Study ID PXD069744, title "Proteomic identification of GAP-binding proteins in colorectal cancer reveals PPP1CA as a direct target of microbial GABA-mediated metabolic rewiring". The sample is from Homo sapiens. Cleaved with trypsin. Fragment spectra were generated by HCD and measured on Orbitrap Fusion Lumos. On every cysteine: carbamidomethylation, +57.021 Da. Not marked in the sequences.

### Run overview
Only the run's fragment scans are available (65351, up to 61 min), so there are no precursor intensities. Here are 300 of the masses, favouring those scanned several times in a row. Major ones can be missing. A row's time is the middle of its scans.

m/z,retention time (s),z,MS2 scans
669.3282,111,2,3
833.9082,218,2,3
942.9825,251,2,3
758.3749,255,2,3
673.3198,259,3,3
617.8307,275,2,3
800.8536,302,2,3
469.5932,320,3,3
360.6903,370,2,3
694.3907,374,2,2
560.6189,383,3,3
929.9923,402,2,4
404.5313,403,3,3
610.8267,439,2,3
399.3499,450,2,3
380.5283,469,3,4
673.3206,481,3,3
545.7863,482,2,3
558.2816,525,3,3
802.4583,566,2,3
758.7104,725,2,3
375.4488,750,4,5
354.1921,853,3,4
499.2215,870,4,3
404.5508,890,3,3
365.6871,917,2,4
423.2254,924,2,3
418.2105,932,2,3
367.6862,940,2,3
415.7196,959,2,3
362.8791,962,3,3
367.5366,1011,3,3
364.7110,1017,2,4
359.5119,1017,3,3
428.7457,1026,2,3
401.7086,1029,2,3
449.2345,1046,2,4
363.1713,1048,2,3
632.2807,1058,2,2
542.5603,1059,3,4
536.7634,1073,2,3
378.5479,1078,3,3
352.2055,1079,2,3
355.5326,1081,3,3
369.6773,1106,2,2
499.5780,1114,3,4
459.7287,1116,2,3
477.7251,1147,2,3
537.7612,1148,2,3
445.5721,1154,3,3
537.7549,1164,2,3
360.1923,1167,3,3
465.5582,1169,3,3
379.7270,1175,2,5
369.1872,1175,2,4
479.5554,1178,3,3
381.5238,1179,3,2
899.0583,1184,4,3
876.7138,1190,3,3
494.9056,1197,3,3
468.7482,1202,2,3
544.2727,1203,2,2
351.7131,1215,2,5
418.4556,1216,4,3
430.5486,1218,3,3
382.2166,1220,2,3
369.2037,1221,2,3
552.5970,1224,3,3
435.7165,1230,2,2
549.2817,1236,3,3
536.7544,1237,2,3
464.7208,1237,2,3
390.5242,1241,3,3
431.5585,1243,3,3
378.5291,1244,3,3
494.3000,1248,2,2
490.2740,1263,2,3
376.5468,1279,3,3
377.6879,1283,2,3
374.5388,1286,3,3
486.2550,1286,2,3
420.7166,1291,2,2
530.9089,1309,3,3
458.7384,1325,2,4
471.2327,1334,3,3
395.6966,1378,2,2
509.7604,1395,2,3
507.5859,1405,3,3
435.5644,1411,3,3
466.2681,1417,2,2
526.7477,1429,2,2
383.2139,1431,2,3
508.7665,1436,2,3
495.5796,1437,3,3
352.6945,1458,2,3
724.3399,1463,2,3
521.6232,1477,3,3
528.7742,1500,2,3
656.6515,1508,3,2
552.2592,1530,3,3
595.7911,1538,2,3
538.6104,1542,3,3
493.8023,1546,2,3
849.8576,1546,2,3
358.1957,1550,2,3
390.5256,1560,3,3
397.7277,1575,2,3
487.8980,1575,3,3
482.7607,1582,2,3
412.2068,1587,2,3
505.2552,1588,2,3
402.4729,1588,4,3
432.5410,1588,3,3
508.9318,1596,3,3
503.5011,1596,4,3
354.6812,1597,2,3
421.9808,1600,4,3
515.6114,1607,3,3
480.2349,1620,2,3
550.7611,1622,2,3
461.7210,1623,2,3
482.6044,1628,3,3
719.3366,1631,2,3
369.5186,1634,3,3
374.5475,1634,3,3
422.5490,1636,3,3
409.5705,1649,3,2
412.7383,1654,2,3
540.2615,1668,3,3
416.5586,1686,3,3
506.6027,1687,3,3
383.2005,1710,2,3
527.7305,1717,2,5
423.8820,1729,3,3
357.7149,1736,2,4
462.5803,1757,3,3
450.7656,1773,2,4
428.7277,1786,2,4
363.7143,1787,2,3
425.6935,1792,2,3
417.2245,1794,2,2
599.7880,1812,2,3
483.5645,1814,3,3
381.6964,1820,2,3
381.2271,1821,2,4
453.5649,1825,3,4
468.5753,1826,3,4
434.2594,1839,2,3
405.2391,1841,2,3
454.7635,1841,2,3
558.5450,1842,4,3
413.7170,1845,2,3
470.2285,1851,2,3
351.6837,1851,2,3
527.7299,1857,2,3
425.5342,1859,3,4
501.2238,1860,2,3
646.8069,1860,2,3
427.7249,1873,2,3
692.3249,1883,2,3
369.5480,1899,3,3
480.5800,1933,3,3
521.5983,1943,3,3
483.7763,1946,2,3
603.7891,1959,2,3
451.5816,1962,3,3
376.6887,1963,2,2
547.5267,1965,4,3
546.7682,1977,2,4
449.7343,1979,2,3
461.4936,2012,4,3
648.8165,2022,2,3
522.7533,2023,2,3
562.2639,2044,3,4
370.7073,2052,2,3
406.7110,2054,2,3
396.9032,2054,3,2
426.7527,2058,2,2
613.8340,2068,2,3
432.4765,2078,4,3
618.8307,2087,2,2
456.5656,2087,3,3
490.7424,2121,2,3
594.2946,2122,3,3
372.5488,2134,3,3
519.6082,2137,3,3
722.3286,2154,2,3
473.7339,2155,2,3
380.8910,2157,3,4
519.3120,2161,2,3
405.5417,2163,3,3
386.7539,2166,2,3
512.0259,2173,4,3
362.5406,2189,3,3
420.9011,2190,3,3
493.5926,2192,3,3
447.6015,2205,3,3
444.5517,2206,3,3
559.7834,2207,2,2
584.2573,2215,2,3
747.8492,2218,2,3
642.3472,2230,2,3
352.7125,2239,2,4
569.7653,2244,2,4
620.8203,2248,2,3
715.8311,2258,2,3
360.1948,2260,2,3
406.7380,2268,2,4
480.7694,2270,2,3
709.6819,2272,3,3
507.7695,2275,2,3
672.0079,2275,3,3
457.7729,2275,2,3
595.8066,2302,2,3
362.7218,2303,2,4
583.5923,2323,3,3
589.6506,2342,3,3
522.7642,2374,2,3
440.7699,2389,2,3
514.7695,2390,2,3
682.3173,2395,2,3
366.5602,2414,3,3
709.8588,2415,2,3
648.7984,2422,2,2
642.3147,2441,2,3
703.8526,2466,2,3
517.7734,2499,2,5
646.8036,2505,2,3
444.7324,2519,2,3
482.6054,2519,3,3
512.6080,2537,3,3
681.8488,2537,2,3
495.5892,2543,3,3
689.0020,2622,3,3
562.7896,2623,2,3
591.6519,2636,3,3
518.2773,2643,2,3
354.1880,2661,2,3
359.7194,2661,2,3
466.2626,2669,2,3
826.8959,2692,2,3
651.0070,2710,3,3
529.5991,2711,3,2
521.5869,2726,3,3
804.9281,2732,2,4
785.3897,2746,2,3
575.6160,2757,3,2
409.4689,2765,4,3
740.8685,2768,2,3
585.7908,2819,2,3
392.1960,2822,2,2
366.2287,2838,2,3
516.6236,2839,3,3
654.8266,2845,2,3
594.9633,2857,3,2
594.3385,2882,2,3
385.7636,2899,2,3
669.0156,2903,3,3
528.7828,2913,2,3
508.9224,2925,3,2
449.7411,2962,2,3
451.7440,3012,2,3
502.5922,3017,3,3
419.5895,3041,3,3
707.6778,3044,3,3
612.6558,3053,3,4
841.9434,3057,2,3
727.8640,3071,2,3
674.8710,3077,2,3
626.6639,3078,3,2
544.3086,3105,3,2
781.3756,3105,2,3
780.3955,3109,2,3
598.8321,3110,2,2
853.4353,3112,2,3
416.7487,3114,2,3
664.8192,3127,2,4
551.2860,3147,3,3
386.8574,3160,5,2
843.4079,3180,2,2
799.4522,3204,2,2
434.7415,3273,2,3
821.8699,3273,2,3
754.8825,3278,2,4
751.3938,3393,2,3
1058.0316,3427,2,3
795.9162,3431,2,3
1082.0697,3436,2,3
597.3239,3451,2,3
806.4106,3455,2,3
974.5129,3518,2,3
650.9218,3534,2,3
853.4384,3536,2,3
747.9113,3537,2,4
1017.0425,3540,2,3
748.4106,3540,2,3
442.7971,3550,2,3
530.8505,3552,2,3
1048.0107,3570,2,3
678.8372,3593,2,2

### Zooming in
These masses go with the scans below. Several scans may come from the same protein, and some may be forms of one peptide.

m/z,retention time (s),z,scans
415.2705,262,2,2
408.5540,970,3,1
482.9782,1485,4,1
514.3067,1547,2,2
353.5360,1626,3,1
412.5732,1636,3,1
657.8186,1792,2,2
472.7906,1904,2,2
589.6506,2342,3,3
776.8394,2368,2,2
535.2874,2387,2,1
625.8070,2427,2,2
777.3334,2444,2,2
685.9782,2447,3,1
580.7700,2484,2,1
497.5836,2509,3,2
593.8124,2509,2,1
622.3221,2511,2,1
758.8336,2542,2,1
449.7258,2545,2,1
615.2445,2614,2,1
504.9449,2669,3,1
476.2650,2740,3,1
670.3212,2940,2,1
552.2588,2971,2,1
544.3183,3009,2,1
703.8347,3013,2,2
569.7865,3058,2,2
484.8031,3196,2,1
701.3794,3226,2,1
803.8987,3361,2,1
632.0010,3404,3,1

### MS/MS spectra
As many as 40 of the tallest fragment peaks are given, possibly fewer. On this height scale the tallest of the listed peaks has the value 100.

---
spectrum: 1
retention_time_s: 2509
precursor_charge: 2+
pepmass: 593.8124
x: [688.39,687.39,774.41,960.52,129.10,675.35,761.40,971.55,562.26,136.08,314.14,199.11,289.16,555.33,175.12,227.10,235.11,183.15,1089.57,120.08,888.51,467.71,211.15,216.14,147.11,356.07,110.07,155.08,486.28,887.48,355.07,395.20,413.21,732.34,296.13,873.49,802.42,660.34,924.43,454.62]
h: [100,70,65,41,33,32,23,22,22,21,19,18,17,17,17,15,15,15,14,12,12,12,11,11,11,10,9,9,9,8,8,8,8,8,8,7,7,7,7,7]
Matched peaks: 175.12 y1, 199.11 a2, 227.10 b2, 289.16 y3, 296.13 b3-H2O, 314.14 b3, 395.20 b4-H2O, 413.21 b4, 562.26 y6, 675.35 y7, 774.41 y8, 873.49 y9, 960.52 y10, 1089.57 y11
Best match: PESVVLGTDGGR - very strong, 99%
Protein: SEC23-interacting protein (SEC23IP, Q9Y6Y8)

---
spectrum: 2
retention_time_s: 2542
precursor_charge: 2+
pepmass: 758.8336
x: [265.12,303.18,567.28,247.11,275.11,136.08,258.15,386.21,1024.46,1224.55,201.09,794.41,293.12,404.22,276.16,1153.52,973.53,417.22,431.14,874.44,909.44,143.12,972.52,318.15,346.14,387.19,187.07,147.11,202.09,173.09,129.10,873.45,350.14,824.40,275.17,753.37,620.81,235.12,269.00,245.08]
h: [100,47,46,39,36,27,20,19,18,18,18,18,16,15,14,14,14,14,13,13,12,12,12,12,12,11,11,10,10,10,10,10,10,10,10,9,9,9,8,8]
Matched peaks: 129.10 y1-H2O, 136.08 imm. Y, 147.11 y1, 173.09 internal AE-CO, 201.09 internal AE, 245.08 internal ED, 258.15 y2-H2O, 265.12 a2, 275.11 b2-H2O, 276.16 y2, 293.12 b2, 346.14 b3-H2O, 386.21 y3-H2O, 387.19 y3-NH3, 404.22 y3, 431.14 internal AEDD, 567.28 y4, 794.41 y6, 909.44 y7, 1024.46 y8, 1153.52 y9, 1224.55 y10
Best match: EYAEDDNIYQQ(+0.98)K - moderate, 75% or EYAEDDNIYQ(+0.98)QK - very weak, 20%
The doubt is over which residue is modified.
Protein: Ubiquitin thioesterase OTUB1 (OTUB1, Q96FW1)

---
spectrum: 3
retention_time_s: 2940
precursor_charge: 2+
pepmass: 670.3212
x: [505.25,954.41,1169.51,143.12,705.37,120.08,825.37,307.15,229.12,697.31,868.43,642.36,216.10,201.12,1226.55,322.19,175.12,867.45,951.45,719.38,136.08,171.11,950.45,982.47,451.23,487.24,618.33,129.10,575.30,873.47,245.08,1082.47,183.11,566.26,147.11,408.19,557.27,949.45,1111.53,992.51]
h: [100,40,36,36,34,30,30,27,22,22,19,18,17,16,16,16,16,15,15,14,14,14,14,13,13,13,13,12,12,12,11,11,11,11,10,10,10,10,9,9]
Matched peaks: 129.10 y1-H2O, 136.08 imm. Y, 147.11 y1, 201.12 a2, 229.12 b2, 245.08 internal DE, 307.15 y2, 408.19 y3, 487.24 y4-H2O, 505.25 y4, 618.33 y5, 705.37 y6, 868.43 y7, 982.47 y8, 1111.53 y9, 1226.55 y10
Best match: IDENYSLPTCK - very strong, 99%
Protein: SEC23-interacting protein (SEC23IP, Q9Y6Y8)

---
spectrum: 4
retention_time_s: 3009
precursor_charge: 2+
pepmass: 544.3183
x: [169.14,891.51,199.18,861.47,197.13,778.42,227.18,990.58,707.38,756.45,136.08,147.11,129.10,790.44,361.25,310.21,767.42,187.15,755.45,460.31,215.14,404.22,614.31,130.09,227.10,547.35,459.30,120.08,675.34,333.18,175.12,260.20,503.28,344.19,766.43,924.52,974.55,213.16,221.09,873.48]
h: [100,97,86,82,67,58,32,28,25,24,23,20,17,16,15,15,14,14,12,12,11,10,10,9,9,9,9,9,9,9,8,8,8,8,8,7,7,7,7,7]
Matched peaks: 129.10 y1-H2O, 130.09 y1-NH3, 147.11 y1, 169.14 a2, 187.15 internal TI-CO, 197.13 b2, 213.16 internal VI, 215.14 internal TI, 260.20 y2, 310.21 b3, 361.25 y3, 460.31 y4, 547.35 y5, 707.38 y6, 778.42 y7, 891.51 y8, 990.58 y9
Best match: PVIACSVTIK - very strong, 99%
Protein: NHP2-like protein 1 (SNU13, P55769)

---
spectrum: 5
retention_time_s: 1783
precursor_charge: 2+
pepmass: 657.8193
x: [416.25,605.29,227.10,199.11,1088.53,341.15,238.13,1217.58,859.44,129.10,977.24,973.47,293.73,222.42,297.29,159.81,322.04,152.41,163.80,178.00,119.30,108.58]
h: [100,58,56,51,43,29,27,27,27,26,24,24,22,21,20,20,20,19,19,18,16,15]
Matched peaks: 129.10 y1-H2O, 199.11 a2, 227.10 b2, 341.15 b3, 416.25 y4, 859.44 y8, 1088.53 y10
Best match: PENDNSELPTAK - strong, 90%
Protein: Ubiquitin carboxyl-terminal hydrolase 7 (USP7, Q93009)

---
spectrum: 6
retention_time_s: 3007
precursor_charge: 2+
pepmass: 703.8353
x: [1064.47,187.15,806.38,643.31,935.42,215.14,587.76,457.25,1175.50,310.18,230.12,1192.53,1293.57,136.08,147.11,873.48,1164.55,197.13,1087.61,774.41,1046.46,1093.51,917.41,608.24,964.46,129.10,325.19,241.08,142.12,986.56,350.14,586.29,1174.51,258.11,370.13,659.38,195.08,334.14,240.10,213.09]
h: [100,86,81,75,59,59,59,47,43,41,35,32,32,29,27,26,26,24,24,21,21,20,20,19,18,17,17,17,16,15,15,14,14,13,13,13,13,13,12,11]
Matched peaks: 129.10 y1-H2O, 136.08 imm. Y, 147.11 y1, 187.15 a2, 197.13 b2-H2O, 215.14 b2, 230.12 internal TQ, 240.10 internal QE-H2O, 258.11 internal QE, 310.18 y2, 325.19 b3-H2O, 334.14 internal GEF, 350.14 internal EYG, 457.25 y3, 586.29 y4, 587.76 y9-H2O++, 643.31 y5, 806.38 y6, 917.41 y7-H2O, 935.42 y7, 1046.46 y8-H2O, 1064.47 y8, 1174.51 y9-H2O, 1175.50 y9-NH3, 1192.53 y9, 1293.57 y10
Best match: ITQEEYGEFYK - very strong, 99%
Protein: Heat shock protein HSP 90-beta (HSP90AB1, P08238) (or a close relative)

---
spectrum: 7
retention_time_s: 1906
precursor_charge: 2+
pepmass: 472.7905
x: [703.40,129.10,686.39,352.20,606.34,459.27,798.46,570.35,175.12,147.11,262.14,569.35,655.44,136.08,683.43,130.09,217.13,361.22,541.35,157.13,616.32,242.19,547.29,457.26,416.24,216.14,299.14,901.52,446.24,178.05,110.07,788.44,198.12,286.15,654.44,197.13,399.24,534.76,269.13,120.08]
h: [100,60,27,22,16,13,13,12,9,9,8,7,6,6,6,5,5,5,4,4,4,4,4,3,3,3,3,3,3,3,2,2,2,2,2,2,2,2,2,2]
Matched peaks: no assignments
Best match: no confident match

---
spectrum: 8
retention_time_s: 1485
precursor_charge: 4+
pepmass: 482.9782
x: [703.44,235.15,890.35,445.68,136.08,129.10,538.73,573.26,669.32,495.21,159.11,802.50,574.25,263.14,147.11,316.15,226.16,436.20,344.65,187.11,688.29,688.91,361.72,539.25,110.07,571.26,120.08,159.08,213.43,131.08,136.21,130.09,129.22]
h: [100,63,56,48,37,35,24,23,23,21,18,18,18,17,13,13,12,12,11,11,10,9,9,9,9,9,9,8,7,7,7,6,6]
Matched peaks: 110.07 imm. H, 226.16 b2, 344.65 y5++, 436.20 y3, 445.68 y7++, 495.21 y8++, 538.73 y9++, 573.26 y4, 669.32 b6, 688.29 y5, 890.35 y7
Best match: PKEGQEIASVSDDHTCR - very strong, 99%
Protein: Nucleoporin Nup37 (NUP37, Q8NFH4)

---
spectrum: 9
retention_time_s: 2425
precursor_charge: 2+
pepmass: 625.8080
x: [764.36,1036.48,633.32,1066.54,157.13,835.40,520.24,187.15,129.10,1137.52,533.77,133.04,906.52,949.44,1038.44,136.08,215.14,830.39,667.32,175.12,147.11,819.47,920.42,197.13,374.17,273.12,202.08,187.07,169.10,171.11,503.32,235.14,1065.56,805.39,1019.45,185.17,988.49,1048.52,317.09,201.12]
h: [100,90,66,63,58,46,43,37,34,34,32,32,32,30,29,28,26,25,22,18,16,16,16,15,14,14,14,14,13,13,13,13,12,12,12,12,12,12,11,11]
Matched peaks: 133.04 imm. C(cam), 175.12 y1, 187.15 a2, 197.13 b2-H2O, 202.08 internal SN, 215.14 b2, 273.12 internal SNA, 374.17 y6-NH3++, 520.24 y4, 633.32 y5, 764.36 y6, 835.40 y7, 949.44 y8, 1019.45 y9-NH3, 1036.48 y9, 1137.52 y10
Best match: ITSNAMINACR - very strong, 99%
Protein: Oxysterol-binding protein 1 (OSBP, P22059) (or a close relative)

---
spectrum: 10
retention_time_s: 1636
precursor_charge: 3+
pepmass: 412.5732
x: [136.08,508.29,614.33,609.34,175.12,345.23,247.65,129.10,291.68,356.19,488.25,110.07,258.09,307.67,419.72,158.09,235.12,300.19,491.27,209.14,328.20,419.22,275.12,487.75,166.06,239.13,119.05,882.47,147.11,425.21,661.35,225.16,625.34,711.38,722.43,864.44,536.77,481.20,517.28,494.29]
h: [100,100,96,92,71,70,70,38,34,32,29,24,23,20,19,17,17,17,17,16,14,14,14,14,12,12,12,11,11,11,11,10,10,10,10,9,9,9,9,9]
Matched peaks: 129.10 b2++, 136.08 imm. Y, 158.09 y1-NH3, 175.12 y1, 258.09 internal PC, 328.20 y3-NH3, 345.23 y3, 491.27 y4-NH3, 508.29 y4, 609.34 y5, 722.43 y6, 864.44 y7-H2O, 882.47 y7
Best match: KKPCITYGLR - very strong, 99%
Protein: Cytosolic non-specific dipeptidase (CNDP2, Q96KP4)

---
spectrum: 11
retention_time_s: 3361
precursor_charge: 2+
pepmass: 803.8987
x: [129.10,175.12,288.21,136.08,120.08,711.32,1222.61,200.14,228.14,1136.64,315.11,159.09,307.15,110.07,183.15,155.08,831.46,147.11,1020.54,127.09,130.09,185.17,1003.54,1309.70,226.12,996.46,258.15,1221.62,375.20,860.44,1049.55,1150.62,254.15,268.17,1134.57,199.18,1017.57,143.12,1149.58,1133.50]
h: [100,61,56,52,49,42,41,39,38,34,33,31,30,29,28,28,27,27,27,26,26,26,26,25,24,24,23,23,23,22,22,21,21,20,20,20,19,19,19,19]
Matched peaks: no assignments
Best match: no reliable match

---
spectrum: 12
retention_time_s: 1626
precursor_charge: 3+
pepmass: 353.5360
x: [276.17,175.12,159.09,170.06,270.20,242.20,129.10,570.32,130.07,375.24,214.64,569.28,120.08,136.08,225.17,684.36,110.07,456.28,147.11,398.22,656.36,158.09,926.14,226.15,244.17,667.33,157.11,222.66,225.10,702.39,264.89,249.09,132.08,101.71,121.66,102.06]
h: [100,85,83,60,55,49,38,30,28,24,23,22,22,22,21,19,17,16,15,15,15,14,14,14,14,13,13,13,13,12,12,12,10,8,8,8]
Matched peaks: 157.11 y1-H2O, 158.09 y1-NH3, 159.09 imm. W, 175.12 y1, 242.20 a2, 270.20 b2, 276.17 y2, 375.24 y3, 456.28 b3, 570.32 b4, 656.36 a5, 667.33 b5-NH3, 684.36 b5
Best match: RIWNNVTR - very strong, 99%
Protein: Valine--tRNA ligase (VARS1, P26640)

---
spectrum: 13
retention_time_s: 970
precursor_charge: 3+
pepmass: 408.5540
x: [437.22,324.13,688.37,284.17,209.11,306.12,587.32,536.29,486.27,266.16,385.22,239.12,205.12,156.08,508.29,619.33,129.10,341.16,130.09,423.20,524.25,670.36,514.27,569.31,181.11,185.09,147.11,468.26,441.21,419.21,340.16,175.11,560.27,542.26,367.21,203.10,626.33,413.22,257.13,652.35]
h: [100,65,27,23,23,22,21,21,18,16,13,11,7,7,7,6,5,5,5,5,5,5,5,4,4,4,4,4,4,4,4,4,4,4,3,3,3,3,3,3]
Matched peaks: 129.10 y1-H2O, 130.09 y1-NH3, 147.11 y1, 175.11 internal TT-CO, 181.11 a2, 185.09 internal TT-H2O, 203.10 internal TT, 209.11 b2, 239.12 internal TH, 266.16 y2-H2O, 284.17 y2, 306.12 b3-H2O, 324.13 b3, 340.16 internal TTH, 367.21 y3-H2O, 385.22 y3, 419.21 b4-H2O, 437.22 b4, 441.21 internal TTTH, 468.26 y4-H2O, 486.27 y4, 508.29 a5, 536.29 b5, 569.31 y5-H2O, 587.32 y5, 619.33 b6-H2O, 670.36 y6-H2O, 688.37 y6
Best match: HADIVTTTTHK - very strong, 99%
Protein: Serine hydroxymethyltransferase, mitochondrial (SHMT2, P34897)

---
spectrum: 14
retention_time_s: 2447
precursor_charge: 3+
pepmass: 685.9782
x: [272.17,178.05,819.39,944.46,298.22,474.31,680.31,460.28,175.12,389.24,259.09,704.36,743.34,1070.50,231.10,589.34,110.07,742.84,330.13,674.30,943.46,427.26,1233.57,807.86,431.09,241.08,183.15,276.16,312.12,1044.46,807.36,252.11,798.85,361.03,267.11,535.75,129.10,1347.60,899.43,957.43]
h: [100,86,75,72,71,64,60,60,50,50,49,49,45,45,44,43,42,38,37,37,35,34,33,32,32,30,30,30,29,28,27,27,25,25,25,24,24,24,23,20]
Matched peaks: 110.07 imm. H, 175.12 y1, 231.10 a2, 241.08 b2-H2O, 252.11 internal HN, 259.09 b2, 267.11 internal EH, 312.12 b3-H2O, 330.13 b3, 474.31 y4, 535.75 y10++, 589.34 y5, 674.30 y12++, 680.31 precursor-NH3+++, 704.36 y6, 742.84 y13++, 743.34 y13++ M+1, 798.85 y14-NH3++, 807.36 y14++, 807.86 y14++ M+1, 819.39 y7, 899.43 y16++, 1070.50 y10, 1233.57 y11, 1347.60 y12
Best match: EEAIEHNYGGHDDDLSVR - very strong, 99%
Protein: Ubiquitin carboxyl-terminal hydrolase 7 (USP7, Q93009)

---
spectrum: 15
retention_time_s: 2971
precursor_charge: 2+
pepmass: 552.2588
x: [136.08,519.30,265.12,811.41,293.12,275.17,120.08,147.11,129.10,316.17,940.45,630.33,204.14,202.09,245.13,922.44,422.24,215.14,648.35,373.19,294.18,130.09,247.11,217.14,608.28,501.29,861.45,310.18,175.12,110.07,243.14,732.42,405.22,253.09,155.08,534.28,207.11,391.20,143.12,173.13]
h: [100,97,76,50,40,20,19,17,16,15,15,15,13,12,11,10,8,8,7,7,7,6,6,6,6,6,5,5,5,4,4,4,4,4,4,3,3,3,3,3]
Matched peaks: 120.08 imm. F, 129.10 y1-H2O, 130.09 y1-NH3, 136.08 imm. Y, 147.11 y1, 204.14 y2, 217.14 internal PF-CO, 245.13 internal PF, 265.12 a2, 275.17 y3, 293.12 b2, 316.17 internal PFA, 373.19 internal PFAG, 405.22 y4-NH3, 422.24 y4, 519.30 y5, 648.35 y6, 811.41 y7, 922.44 y8-H2O, 940.45 y8
Best match: YEYQ(+0.98)PFAGK - very strong, 99%
Protein: WD repeat-containing protein 1 (WDR1, O75083)

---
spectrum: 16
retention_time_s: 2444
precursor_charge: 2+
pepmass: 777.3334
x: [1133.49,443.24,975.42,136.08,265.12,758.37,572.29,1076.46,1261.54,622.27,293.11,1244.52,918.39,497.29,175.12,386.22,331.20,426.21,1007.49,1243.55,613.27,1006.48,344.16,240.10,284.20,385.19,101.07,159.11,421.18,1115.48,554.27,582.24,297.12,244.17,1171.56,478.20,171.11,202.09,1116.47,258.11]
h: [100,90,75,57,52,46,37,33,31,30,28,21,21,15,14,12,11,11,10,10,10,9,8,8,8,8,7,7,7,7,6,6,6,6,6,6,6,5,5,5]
Matched peaks: 101.07 imm. Q, 136.08 imm. Y, 175.12 y1, 240.10 internal EQ-H2O, 258.11 internal EQ, 265.12 a2, 293.11 b2, 344.16 internal QGTG, 386.22 y3, 421.18 b3, 426.21 y4-NH3, 443.24 y4, 478.20 b4, 572.29 y5, 622.27 y11-H2O++, 758.37 y6, 918.39 y7, 975.42 y8, 1076.46 y9, 1115.48 y10-H2O, 1116.47 y10-NH3, 1133.49 y10, 1243.55 y11-H2O, 1244.52 y11-NH3, 1261.54 y11
Best match: YEQGTGCWQ(+0.98)GPNR - very strong, 99%
Protein: Glucosidase 2 subunit beta (PRKCSH, P14314)

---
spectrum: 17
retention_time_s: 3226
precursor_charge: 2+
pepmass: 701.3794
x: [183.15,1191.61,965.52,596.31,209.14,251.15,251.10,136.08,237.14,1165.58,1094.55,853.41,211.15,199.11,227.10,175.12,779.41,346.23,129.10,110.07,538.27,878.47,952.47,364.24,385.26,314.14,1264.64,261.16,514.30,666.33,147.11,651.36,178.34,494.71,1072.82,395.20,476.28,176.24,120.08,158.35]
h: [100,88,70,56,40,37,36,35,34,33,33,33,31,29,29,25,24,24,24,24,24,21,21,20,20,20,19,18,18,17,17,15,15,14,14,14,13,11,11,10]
Matched peaks: 129.10 y1-H2O, 136.08 imm. Y, 147.11 y1, 183.15 a2, 199.11 internal PE-CO, 211.15 b2, 227.10 internal PE, 261.16 y2, 314.14 internal PES, 538.27 y4, 596.31 y10++, 666.33 y5, 779.41 y6, 878.47 y7, 965.52 y8, 1094.55 y9, 1191.61 y10
Best match: PIPESVIQNYNK - very strong, 99%
Protein: Spliceosome associated factor 3, U4/U6 recycling protein (SART3, Q15020)

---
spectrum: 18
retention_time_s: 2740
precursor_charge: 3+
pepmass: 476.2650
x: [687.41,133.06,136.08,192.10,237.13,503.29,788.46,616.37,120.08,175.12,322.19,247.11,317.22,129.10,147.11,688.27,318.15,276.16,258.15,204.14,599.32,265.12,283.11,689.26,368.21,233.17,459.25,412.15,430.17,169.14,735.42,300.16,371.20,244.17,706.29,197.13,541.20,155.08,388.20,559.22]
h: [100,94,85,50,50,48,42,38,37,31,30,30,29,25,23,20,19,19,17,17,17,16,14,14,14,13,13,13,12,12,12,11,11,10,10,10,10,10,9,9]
Matched peaks: no assignments
Best match: no reliable match

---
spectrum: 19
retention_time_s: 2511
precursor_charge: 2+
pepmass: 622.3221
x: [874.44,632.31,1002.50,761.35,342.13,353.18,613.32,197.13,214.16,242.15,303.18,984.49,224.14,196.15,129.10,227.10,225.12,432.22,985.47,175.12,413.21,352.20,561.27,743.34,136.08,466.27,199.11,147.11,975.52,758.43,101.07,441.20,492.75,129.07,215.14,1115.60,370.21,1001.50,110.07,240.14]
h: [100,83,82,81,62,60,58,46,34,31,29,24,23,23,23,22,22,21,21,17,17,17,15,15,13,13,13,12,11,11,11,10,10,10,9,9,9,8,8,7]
Matched peaks: 101.07 a1, 175.12 y1, 214.16 a2, 224.14 b2-H2O, 225.12 b2-NH3, 242.15 b2, 303.18 y2, 352.20 b3-H2O, 353.18 b3-NH3, 370.21 b3, 432.22 y3, 466.27 b4-NH3, 492.75 y8-H2O++, 561.27 y4, 613.32 precursor-H2O++, 632.31 y5, 743.34 y6-H2O, 761.35 y6, 874.44 y7, 984.49 y8-H2O, 985.47 y8-NH3, 1002.50 y8
Best match: QLQLEAEEQR - very strong, 99%
Protein: Leucine-rich repeat-containing protein 47 (LRRC47, Q8N1G4)

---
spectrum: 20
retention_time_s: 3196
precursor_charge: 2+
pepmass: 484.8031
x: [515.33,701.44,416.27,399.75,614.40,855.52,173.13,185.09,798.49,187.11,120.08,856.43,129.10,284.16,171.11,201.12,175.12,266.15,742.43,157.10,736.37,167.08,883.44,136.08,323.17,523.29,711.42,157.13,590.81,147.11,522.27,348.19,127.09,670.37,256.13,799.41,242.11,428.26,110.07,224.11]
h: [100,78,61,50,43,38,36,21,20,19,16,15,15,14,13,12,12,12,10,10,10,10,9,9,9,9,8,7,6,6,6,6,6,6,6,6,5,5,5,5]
Matched peaks: 129.10 internal VG-CO, 157.10 internal VG, 167.08 internal PS-H2O, 171.11 b2, 175.12 y1, 185.09 internal PS, 187.11 internal SV, 224.11 internal GPS-H2O, 242.11 internal GPS, 266.15 internal PSV-H2O, 284.16 internal PSV, 399.75 y8++, 416.27 y4, 428.26 y9++, 515.33 y5, 614.40 y6, 701.44 y7, 798.49 y8, 855.52 y9
Best match: LGPSVVGLAR - very strong, 99%
Protein: Protein RRP5 homolog (PDCD11, Q14690)
Likely interfering peptide: LGEFFQTK/2 at m/z 485.26, with 147.11 y1, 523.29 y4, 670.37 y5, 799.41 y6, 856.43 y7

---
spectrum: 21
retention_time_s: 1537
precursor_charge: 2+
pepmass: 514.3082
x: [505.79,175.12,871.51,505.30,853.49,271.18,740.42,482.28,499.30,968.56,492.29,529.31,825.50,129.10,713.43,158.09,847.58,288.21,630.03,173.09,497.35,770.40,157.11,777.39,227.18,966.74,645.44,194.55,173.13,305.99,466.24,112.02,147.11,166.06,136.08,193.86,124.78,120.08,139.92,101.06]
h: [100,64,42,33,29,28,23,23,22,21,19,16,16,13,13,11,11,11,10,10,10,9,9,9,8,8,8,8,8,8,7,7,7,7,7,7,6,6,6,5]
Matched peaks: 157.11 y1-H2O, 158.09 y1-NH3, 175.12 y1, 271.18 y2-NH3, 288.21 y2, 482.28 y5-NH3, 499.30 y5, 505.30 precursor-H2O++, 505.79 precursor-NH3++, 529.31 b5, 713.43 y7, 740.42 b8, 825.50 a9, 853.49 b9, 871.51 y9
Best match: RSAITPGGLR - very strong, 99%
Protein: Serine hydroxymethyltransferase, mitochondrial (SHMT2, P34897)

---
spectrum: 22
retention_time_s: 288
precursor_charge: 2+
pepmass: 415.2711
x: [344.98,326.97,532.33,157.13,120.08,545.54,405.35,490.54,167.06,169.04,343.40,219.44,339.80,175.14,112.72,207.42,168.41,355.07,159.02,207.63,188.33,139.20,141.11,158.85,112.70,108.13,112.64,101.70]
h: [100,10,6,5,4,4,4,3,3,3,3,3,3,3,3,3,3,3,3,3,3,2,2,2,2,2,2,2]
Matched peaks: no assignments
Best match: unassigned

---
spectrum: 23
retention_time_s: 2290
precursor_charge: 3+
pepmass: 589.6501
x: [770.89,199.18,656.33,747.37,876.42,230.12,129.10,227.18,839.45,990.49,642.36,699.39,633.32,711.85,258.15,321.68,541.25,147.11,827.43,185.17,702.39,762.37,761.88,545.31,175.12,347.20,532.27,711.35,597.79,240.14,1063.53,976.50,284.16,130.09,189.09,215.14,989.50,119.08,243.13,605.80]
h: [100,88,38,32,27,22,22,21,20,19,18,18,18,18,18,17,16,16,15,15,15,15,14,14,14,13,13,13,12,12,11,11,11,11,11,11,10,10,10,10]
Matched peaks: 129.10 y1-H2O, 130.09 y1-NH3, 147.11 y1, 199.18 a2, 215.14 internal IT, 227.18 b2, 230.12 internal TQ, 258.15 y2-H2O, 347.20 y3, 532.27 y9++, 605.80 y10++, 656.33 y11++, 702.39 y6, 711.35 y12-H2O++, 711.85 y12-NH3++, 761.88 y13-H2O++, 762.37 y13-NH3++, 770.89 y13++, 827.43 y14++, 839.45 y7, 976.50 y8, 1063.53 y9
Best match: LITQTFSHHNQLAQ(+0.98)K - strong, 90%
Protein: Nuclear migration protein nudC (NUDC, Q9Y266)

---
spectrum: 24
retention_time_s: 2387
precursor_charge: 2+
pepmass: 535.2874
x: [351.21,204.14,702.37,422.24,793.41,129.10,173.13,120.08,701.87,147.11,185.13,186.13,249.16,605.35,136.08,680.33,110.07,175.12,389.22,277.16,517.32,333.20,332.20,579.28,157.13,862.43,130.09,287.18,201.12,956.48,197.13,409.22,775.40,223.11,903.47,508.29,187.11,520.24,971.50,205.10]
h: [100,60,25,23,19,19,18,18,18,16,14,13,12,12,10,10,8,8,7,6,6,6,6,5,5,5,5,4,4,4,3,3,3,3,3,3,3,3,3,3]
Matched peaks: 136.08 imm. Y, 175.12 y1, 249.16 a2, 277.16 b2, 579.28 y5, 680.33 y6, 775.40 y7-H2O, 793.41 y7, 956.48 y8
Best match: LYLTSSTER - strong, 90%
Protein: Disintegrin and metalloproteinase domain-containing protein 17 (ADAM17, P78536)

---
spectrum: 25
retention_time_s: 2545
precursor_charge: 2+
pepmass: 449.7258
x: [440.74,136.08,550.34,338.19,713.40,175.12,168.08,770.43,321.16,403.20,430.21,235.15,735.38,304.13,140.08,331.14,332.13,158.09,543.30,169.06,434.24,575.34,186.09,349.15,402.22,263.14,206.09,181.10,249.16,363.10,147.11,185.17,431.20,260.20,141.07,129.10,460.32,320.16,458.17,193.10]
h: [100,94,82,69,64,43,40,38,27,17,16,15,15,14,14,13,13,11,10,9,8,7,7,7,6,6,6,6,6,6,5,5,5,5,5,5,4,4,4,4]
Matched peaks: 129.10 y1-H2O, 136.08 imm. Y, 147.11 y1, 260.20 y2, 460.32 y4, 575.34 y5, 735.38 y6
Best match: YCDSLLK - very strong, 99%
Protein: Cullin-1 (CUL1, Q13616)
Likely interfering peptide: QGYVIYR/2 at m/z 449.75, with 175.12 y1, 186.09 b2, 338.19 y2, 349.15 b3, 550.34 y4, 713.40 y5, 770.43 y6

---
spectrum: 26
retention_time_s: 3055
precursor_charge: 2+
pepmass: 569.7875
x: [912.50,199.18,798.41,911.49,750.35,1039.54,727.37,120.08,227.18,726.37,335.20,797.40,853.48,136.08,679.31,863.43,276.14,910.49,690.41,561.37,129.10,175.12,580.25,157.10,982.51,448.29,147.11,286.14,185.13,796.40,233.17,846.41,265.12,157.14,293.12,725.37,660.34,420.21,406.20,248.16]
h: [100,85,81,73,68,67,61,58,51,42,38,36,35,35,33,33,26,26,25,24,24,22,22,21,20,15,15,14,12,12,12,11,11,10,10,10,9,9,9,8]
Matched peaks: 120.08 imm. F, 129.10 y1-H2O, 147.11 y1, 276.14 b3, 420.21 y4, 580.25 y5, 679.31 y6, 750.35 y7, 846.41 y8-NH3, 863.43 y8
Best match: GAFLAVCDASK - very strong, 99%
Protein: WD repeat-containing protein 1 (WDR1, O75083)

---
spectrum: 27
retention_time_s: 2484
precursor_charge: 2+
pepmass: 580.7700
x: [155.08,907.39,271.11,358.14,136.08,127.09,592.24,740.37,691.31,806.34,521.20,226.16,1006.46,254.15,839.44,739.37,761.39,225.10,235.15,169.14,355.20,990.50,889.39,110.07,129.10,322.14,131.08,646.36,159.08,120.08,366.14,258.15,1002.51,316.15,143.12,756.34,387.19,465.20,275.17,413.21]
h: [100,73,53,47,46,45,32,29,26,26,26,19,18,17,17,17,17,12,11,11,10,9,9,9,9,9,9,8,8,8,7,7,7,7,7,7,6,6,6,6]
Matched peaks: 110.07 imm. H, 127.09 a2, 136.08 imm. Y, 155.08 b2, 225.10 internal SH, 226.16 a3, 254.15 b3, 271.11 y2, 316.15 internal VTD, 322.14 internal AYS, 355.20 b4, 358.14 y3, 387.19 internal TDVA, 413.21 internal PVTD, 521.20 y4, 592.24 y5, 691.31 y6, 806.34 y7, 907.39 y8, 1006.46 y9
Best match: GPVTDVAYSHD - very strong, 99%
Protein: WD repeat-containing protein 1 (WDR1, O75083)

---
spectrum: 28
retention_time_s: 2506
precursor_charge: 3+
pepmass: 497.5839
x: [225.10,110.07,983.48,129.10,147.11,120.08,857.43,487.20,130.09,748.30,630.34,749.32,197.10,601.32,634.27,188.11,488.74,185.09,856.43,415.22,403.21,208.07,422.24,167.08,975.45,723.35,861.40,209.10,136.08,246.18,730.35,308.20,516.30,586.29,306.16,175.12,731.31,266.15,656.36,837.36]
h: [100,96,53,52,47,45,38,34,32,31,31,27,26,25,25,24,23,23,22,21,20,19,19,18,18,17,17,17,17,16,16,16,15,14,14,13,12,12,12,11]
Matched peaks: 110.07 imm. H, 129.10 y1-H2O, 130.09 y1-NH3, 147.11 y1, 209.10 b2, 266.15 internal APP, 306.16 b3, 308.20 internal PPI, 403.21 b4, 415.22 y3, 422.24 internal PPIN, 516.30 b5, 601.32 y5, 630.34 b6, 861.40 y7, 975.45 y8
Best match: HAPPINMESVHMK - very strong, 99%
Protein: Coatomer subunit delta (ARCN1, P48444)

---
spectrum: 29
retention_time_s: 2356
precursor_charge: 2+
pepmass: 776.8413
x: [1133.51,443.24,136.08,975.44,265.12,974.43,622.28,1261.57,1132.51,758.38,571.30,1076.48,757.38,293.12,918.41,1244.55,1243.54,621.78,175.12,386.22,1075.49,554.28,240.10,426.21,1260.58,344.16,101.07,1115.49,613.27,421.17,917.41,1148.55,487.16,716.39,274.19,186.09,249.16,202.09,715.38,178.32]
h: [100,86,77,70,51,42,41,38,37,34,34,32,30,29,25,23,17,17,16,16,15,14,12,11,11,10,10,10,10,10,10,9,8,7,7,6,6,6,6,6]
Compared with scan 16, this peptide measures about 0.98 Da lighter. Shared peaks include that scan's b2, b3, y1, y3 and y4. Moved by the same mass: that scan's y5 to 571.30, y6 to 757.38, y7 to 917.41, y8 to 974.43, y9 to 1075.49.
Matched peaks: 101.07 imm. Q, 136.08 imm. Y, 175.12 y1, 186.09 internal QG, 265.12 a2, 293.12 b2, 344.16 internal QGTG, 386.22 y3, 421.17 b3, 426.21 y4-NH3, 443.24 y4, 554.28 y5-NH3, 571.30 y5, 621.78 y11-H2O++, 622.28 y11-NH3++, 757.38 y6, 917.41 y7, 974.43 y8, 1075.49 y9, 1115.49 y10-NH3, 1132.51 y10, 1243.54 y11-NH3, 1244.55 y11-NH3 M+1, 1260.58 y11
Best match: YEQGTGCWQGPNR - very strong, 99%
Protein: Glucosidase 2 subunit beta (PRKCSH, P14314)

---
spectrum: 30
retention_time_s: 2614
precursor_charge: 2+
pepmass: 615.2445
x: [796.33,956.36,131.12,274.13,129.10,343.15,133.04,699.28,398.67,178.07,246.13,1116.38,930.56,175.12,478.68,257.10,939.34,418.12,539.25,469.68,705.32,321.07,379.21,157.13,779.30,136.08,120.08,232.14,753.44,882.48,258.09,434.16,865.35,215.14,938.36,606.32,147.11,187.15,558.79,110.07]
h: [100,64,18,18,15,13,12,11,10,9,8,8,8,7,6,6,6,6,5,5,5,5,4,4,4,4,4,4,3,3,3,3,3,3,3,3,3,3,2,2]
Matched peaks: 120.08 imm. F, 133.04 imm. C(cam), 175.12 y1, 232.14 y2, 246.13 a2, 258.09 internal CP, 274.13 b2, 321.07 internal CC, 379.21 y3, 398.67 y6++, 418.12 internal CCP, 434.16 b3, 478.68 y7++, 539.25 y4, 699.28 y5, 779.30 y6-NH3, 796.33 y6, 939.34 y7-NH3, 956.36 y7, 1116.38 y8
Best match: LCCPCCFGR - very strong, 99%
Protein: Phosphatidylinositol 4-kinase type 2-alpha (PI4K2A, Q9BTU6)

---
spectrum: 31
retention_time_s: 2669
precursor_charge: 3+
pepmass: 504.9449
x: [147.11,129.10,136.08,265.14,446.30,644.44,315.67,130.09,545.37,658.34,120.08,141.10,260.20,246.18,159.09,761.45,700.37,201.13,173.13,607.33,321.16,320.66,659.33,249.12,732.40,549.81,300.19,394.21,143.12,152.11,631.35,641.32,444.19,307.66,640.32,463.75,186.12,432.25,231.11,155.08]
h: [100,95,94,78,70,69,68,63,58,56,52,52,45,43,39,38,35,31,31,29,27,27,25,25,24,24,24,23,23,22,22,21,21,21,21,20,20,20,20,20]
Matched peaks: 129.10 y1-H2O, 130.09 y1-NH3, 147.11 y1, 159.09 imm. W, 260.20 y2, 549.81 y9++, 607.33 y10++, 700.37 y11++
Best match: IWDTTQ(+0.98)KEHLLK - moderate, 75%
Protein: WD repeat-containing protein 1 (WDR1, O75083), if the peptide is right

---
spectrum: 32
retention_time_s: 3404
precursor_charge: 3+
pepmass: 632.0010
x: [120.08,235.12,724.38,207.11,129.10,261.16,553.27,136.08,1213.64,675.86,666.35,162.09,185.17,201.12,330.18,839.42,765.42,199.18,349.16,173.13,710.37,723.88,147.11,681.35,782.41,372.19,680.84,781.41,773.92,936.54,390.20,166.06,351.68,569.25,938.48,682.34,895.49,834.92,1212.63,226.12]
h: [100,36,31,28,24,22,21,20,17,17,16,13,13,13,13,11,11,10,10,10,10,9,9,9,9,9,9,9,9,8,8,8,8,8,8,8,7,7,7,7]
Matched peaks: 120.08 imm. F, 129.10 y1-H2O, 136.08 imm. Y, 147.11 y1, 173.13 internal SL-CO, 201.12 internal SL, 207.11 a2, 235.12 internal PH, 261.16 y2, 330.18 b3-H2O, 372.19 y3-H2O, 390.20 y3, 553.27 y4, 666.35 y5, 765.42 y6
Best match: FSLVPHN(+0.98)YGLVLYENK - weak, 60% or FSLVPHNYGLVLYENK selected as M+1 - very weak, 10%
Either deamidation, or the instrument picked a heavier isotope.
Protein: Protein Niban 2 (NIBAN2, Q96TA1), if the peptide is right

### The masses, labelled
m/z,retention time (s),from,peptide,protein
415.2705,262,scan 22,unassigned,-
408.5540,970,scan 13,HADIVTTTTHK,SHMT2
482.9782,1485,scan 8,PKEGQEIASVSDDHTCR,NUP37
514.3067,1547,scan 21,RSAITPGGLR,SHMT2
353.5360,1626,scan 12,RIWNNVTR,VARS1
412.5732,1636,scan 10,KKPCITYGLR,CNDP2
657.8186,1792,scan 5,PENDNSELPTAK,USP7
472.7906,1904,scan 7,unassigned,-
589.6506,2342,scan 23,LITQTFSHHNQLAQ(+0.98)K,NUDC
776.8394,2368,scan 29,YEQGTGCWQGPNR,PRKCSH
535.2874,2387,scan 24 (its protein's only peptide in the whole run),LYLTSSTER,ADAM17 (rests on one peptide)
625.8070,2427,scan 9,ITSNAMINACR,OSBP (or a close relative)
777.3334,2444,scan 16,YEQGTGCWQ(+0.98)GPNR,PRKCSH
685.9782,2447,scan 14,EEAIEHNYGGHDDDLSVR,USP7
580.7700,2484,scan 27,GPVTDVAYSHD,WDR1
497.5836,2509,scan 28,HAPPINMESVHMK,ARCN1
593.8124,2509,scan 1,PESVVLGTDGGR,SEC23IP
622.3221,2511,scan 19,QLQLEAEEQR,LRRC47
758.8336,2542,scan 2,EYAEDDNIYQQ(+0.98)K (site uncertain),OTUB1
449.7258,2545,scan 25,YCDSLLK,CUL1
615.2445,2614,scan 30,LCCPCCFGR,PI4K2A
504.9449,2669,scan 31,IWDTTQ(+0.98)KEHLLK (uncertain),"WDR1, if the peptide is right"
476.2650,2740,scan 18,unassigned,-
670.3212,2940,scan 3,IDENYSLPTCK,SEC23IP
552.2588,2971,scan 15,YEYQ(+0.98)PFAGK,WDR1
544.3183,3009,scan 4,PVIACSVTIK,SNU13
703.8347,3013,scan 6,ITQEEYGEFYK,HSP90AB1 (or a close relative)
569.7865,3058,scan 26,GAFLAVCDASK,WDR1
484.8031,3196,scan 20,LGPSVVGLAR,PDCD11
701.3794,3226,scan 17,PIPESVIQNYNK,SART3
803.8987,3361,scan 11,unassigned,-
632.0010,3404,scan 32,FSLVPHN(+0.98)YGLVLYENK (uncertain),"NIBAN2, if the peptide is right"

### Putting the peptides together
- Scans 1 and 3: 2 peptides of SEC23-interacting protein (SEC23IP, Q9Y6Y8). These scans cover residues 307-318 and 805-815 of its 1000 residues.
- Scans 5 and 14: 2 peptides of Ubiquitin carboxyl-terminal hydrolase 7 (USP7, Q93009). These scans cover residues 491-508 and 773-784 of its 1102 residues.
- Scans 13 and 21: 2 peptides of Serine hydroxymethyltransferase, mitochondrial (SHMT2, P34897). These scans cover residues 270-280 and 416-425 of its 504 residues.
- Scans 15, 26 and 27: 3 peptides of WD repeat-containing protein 1 (WDR1, O75083). These scans cover residues 96-104 and 490-511 of its 606 residues. Scan 31 may belong here too.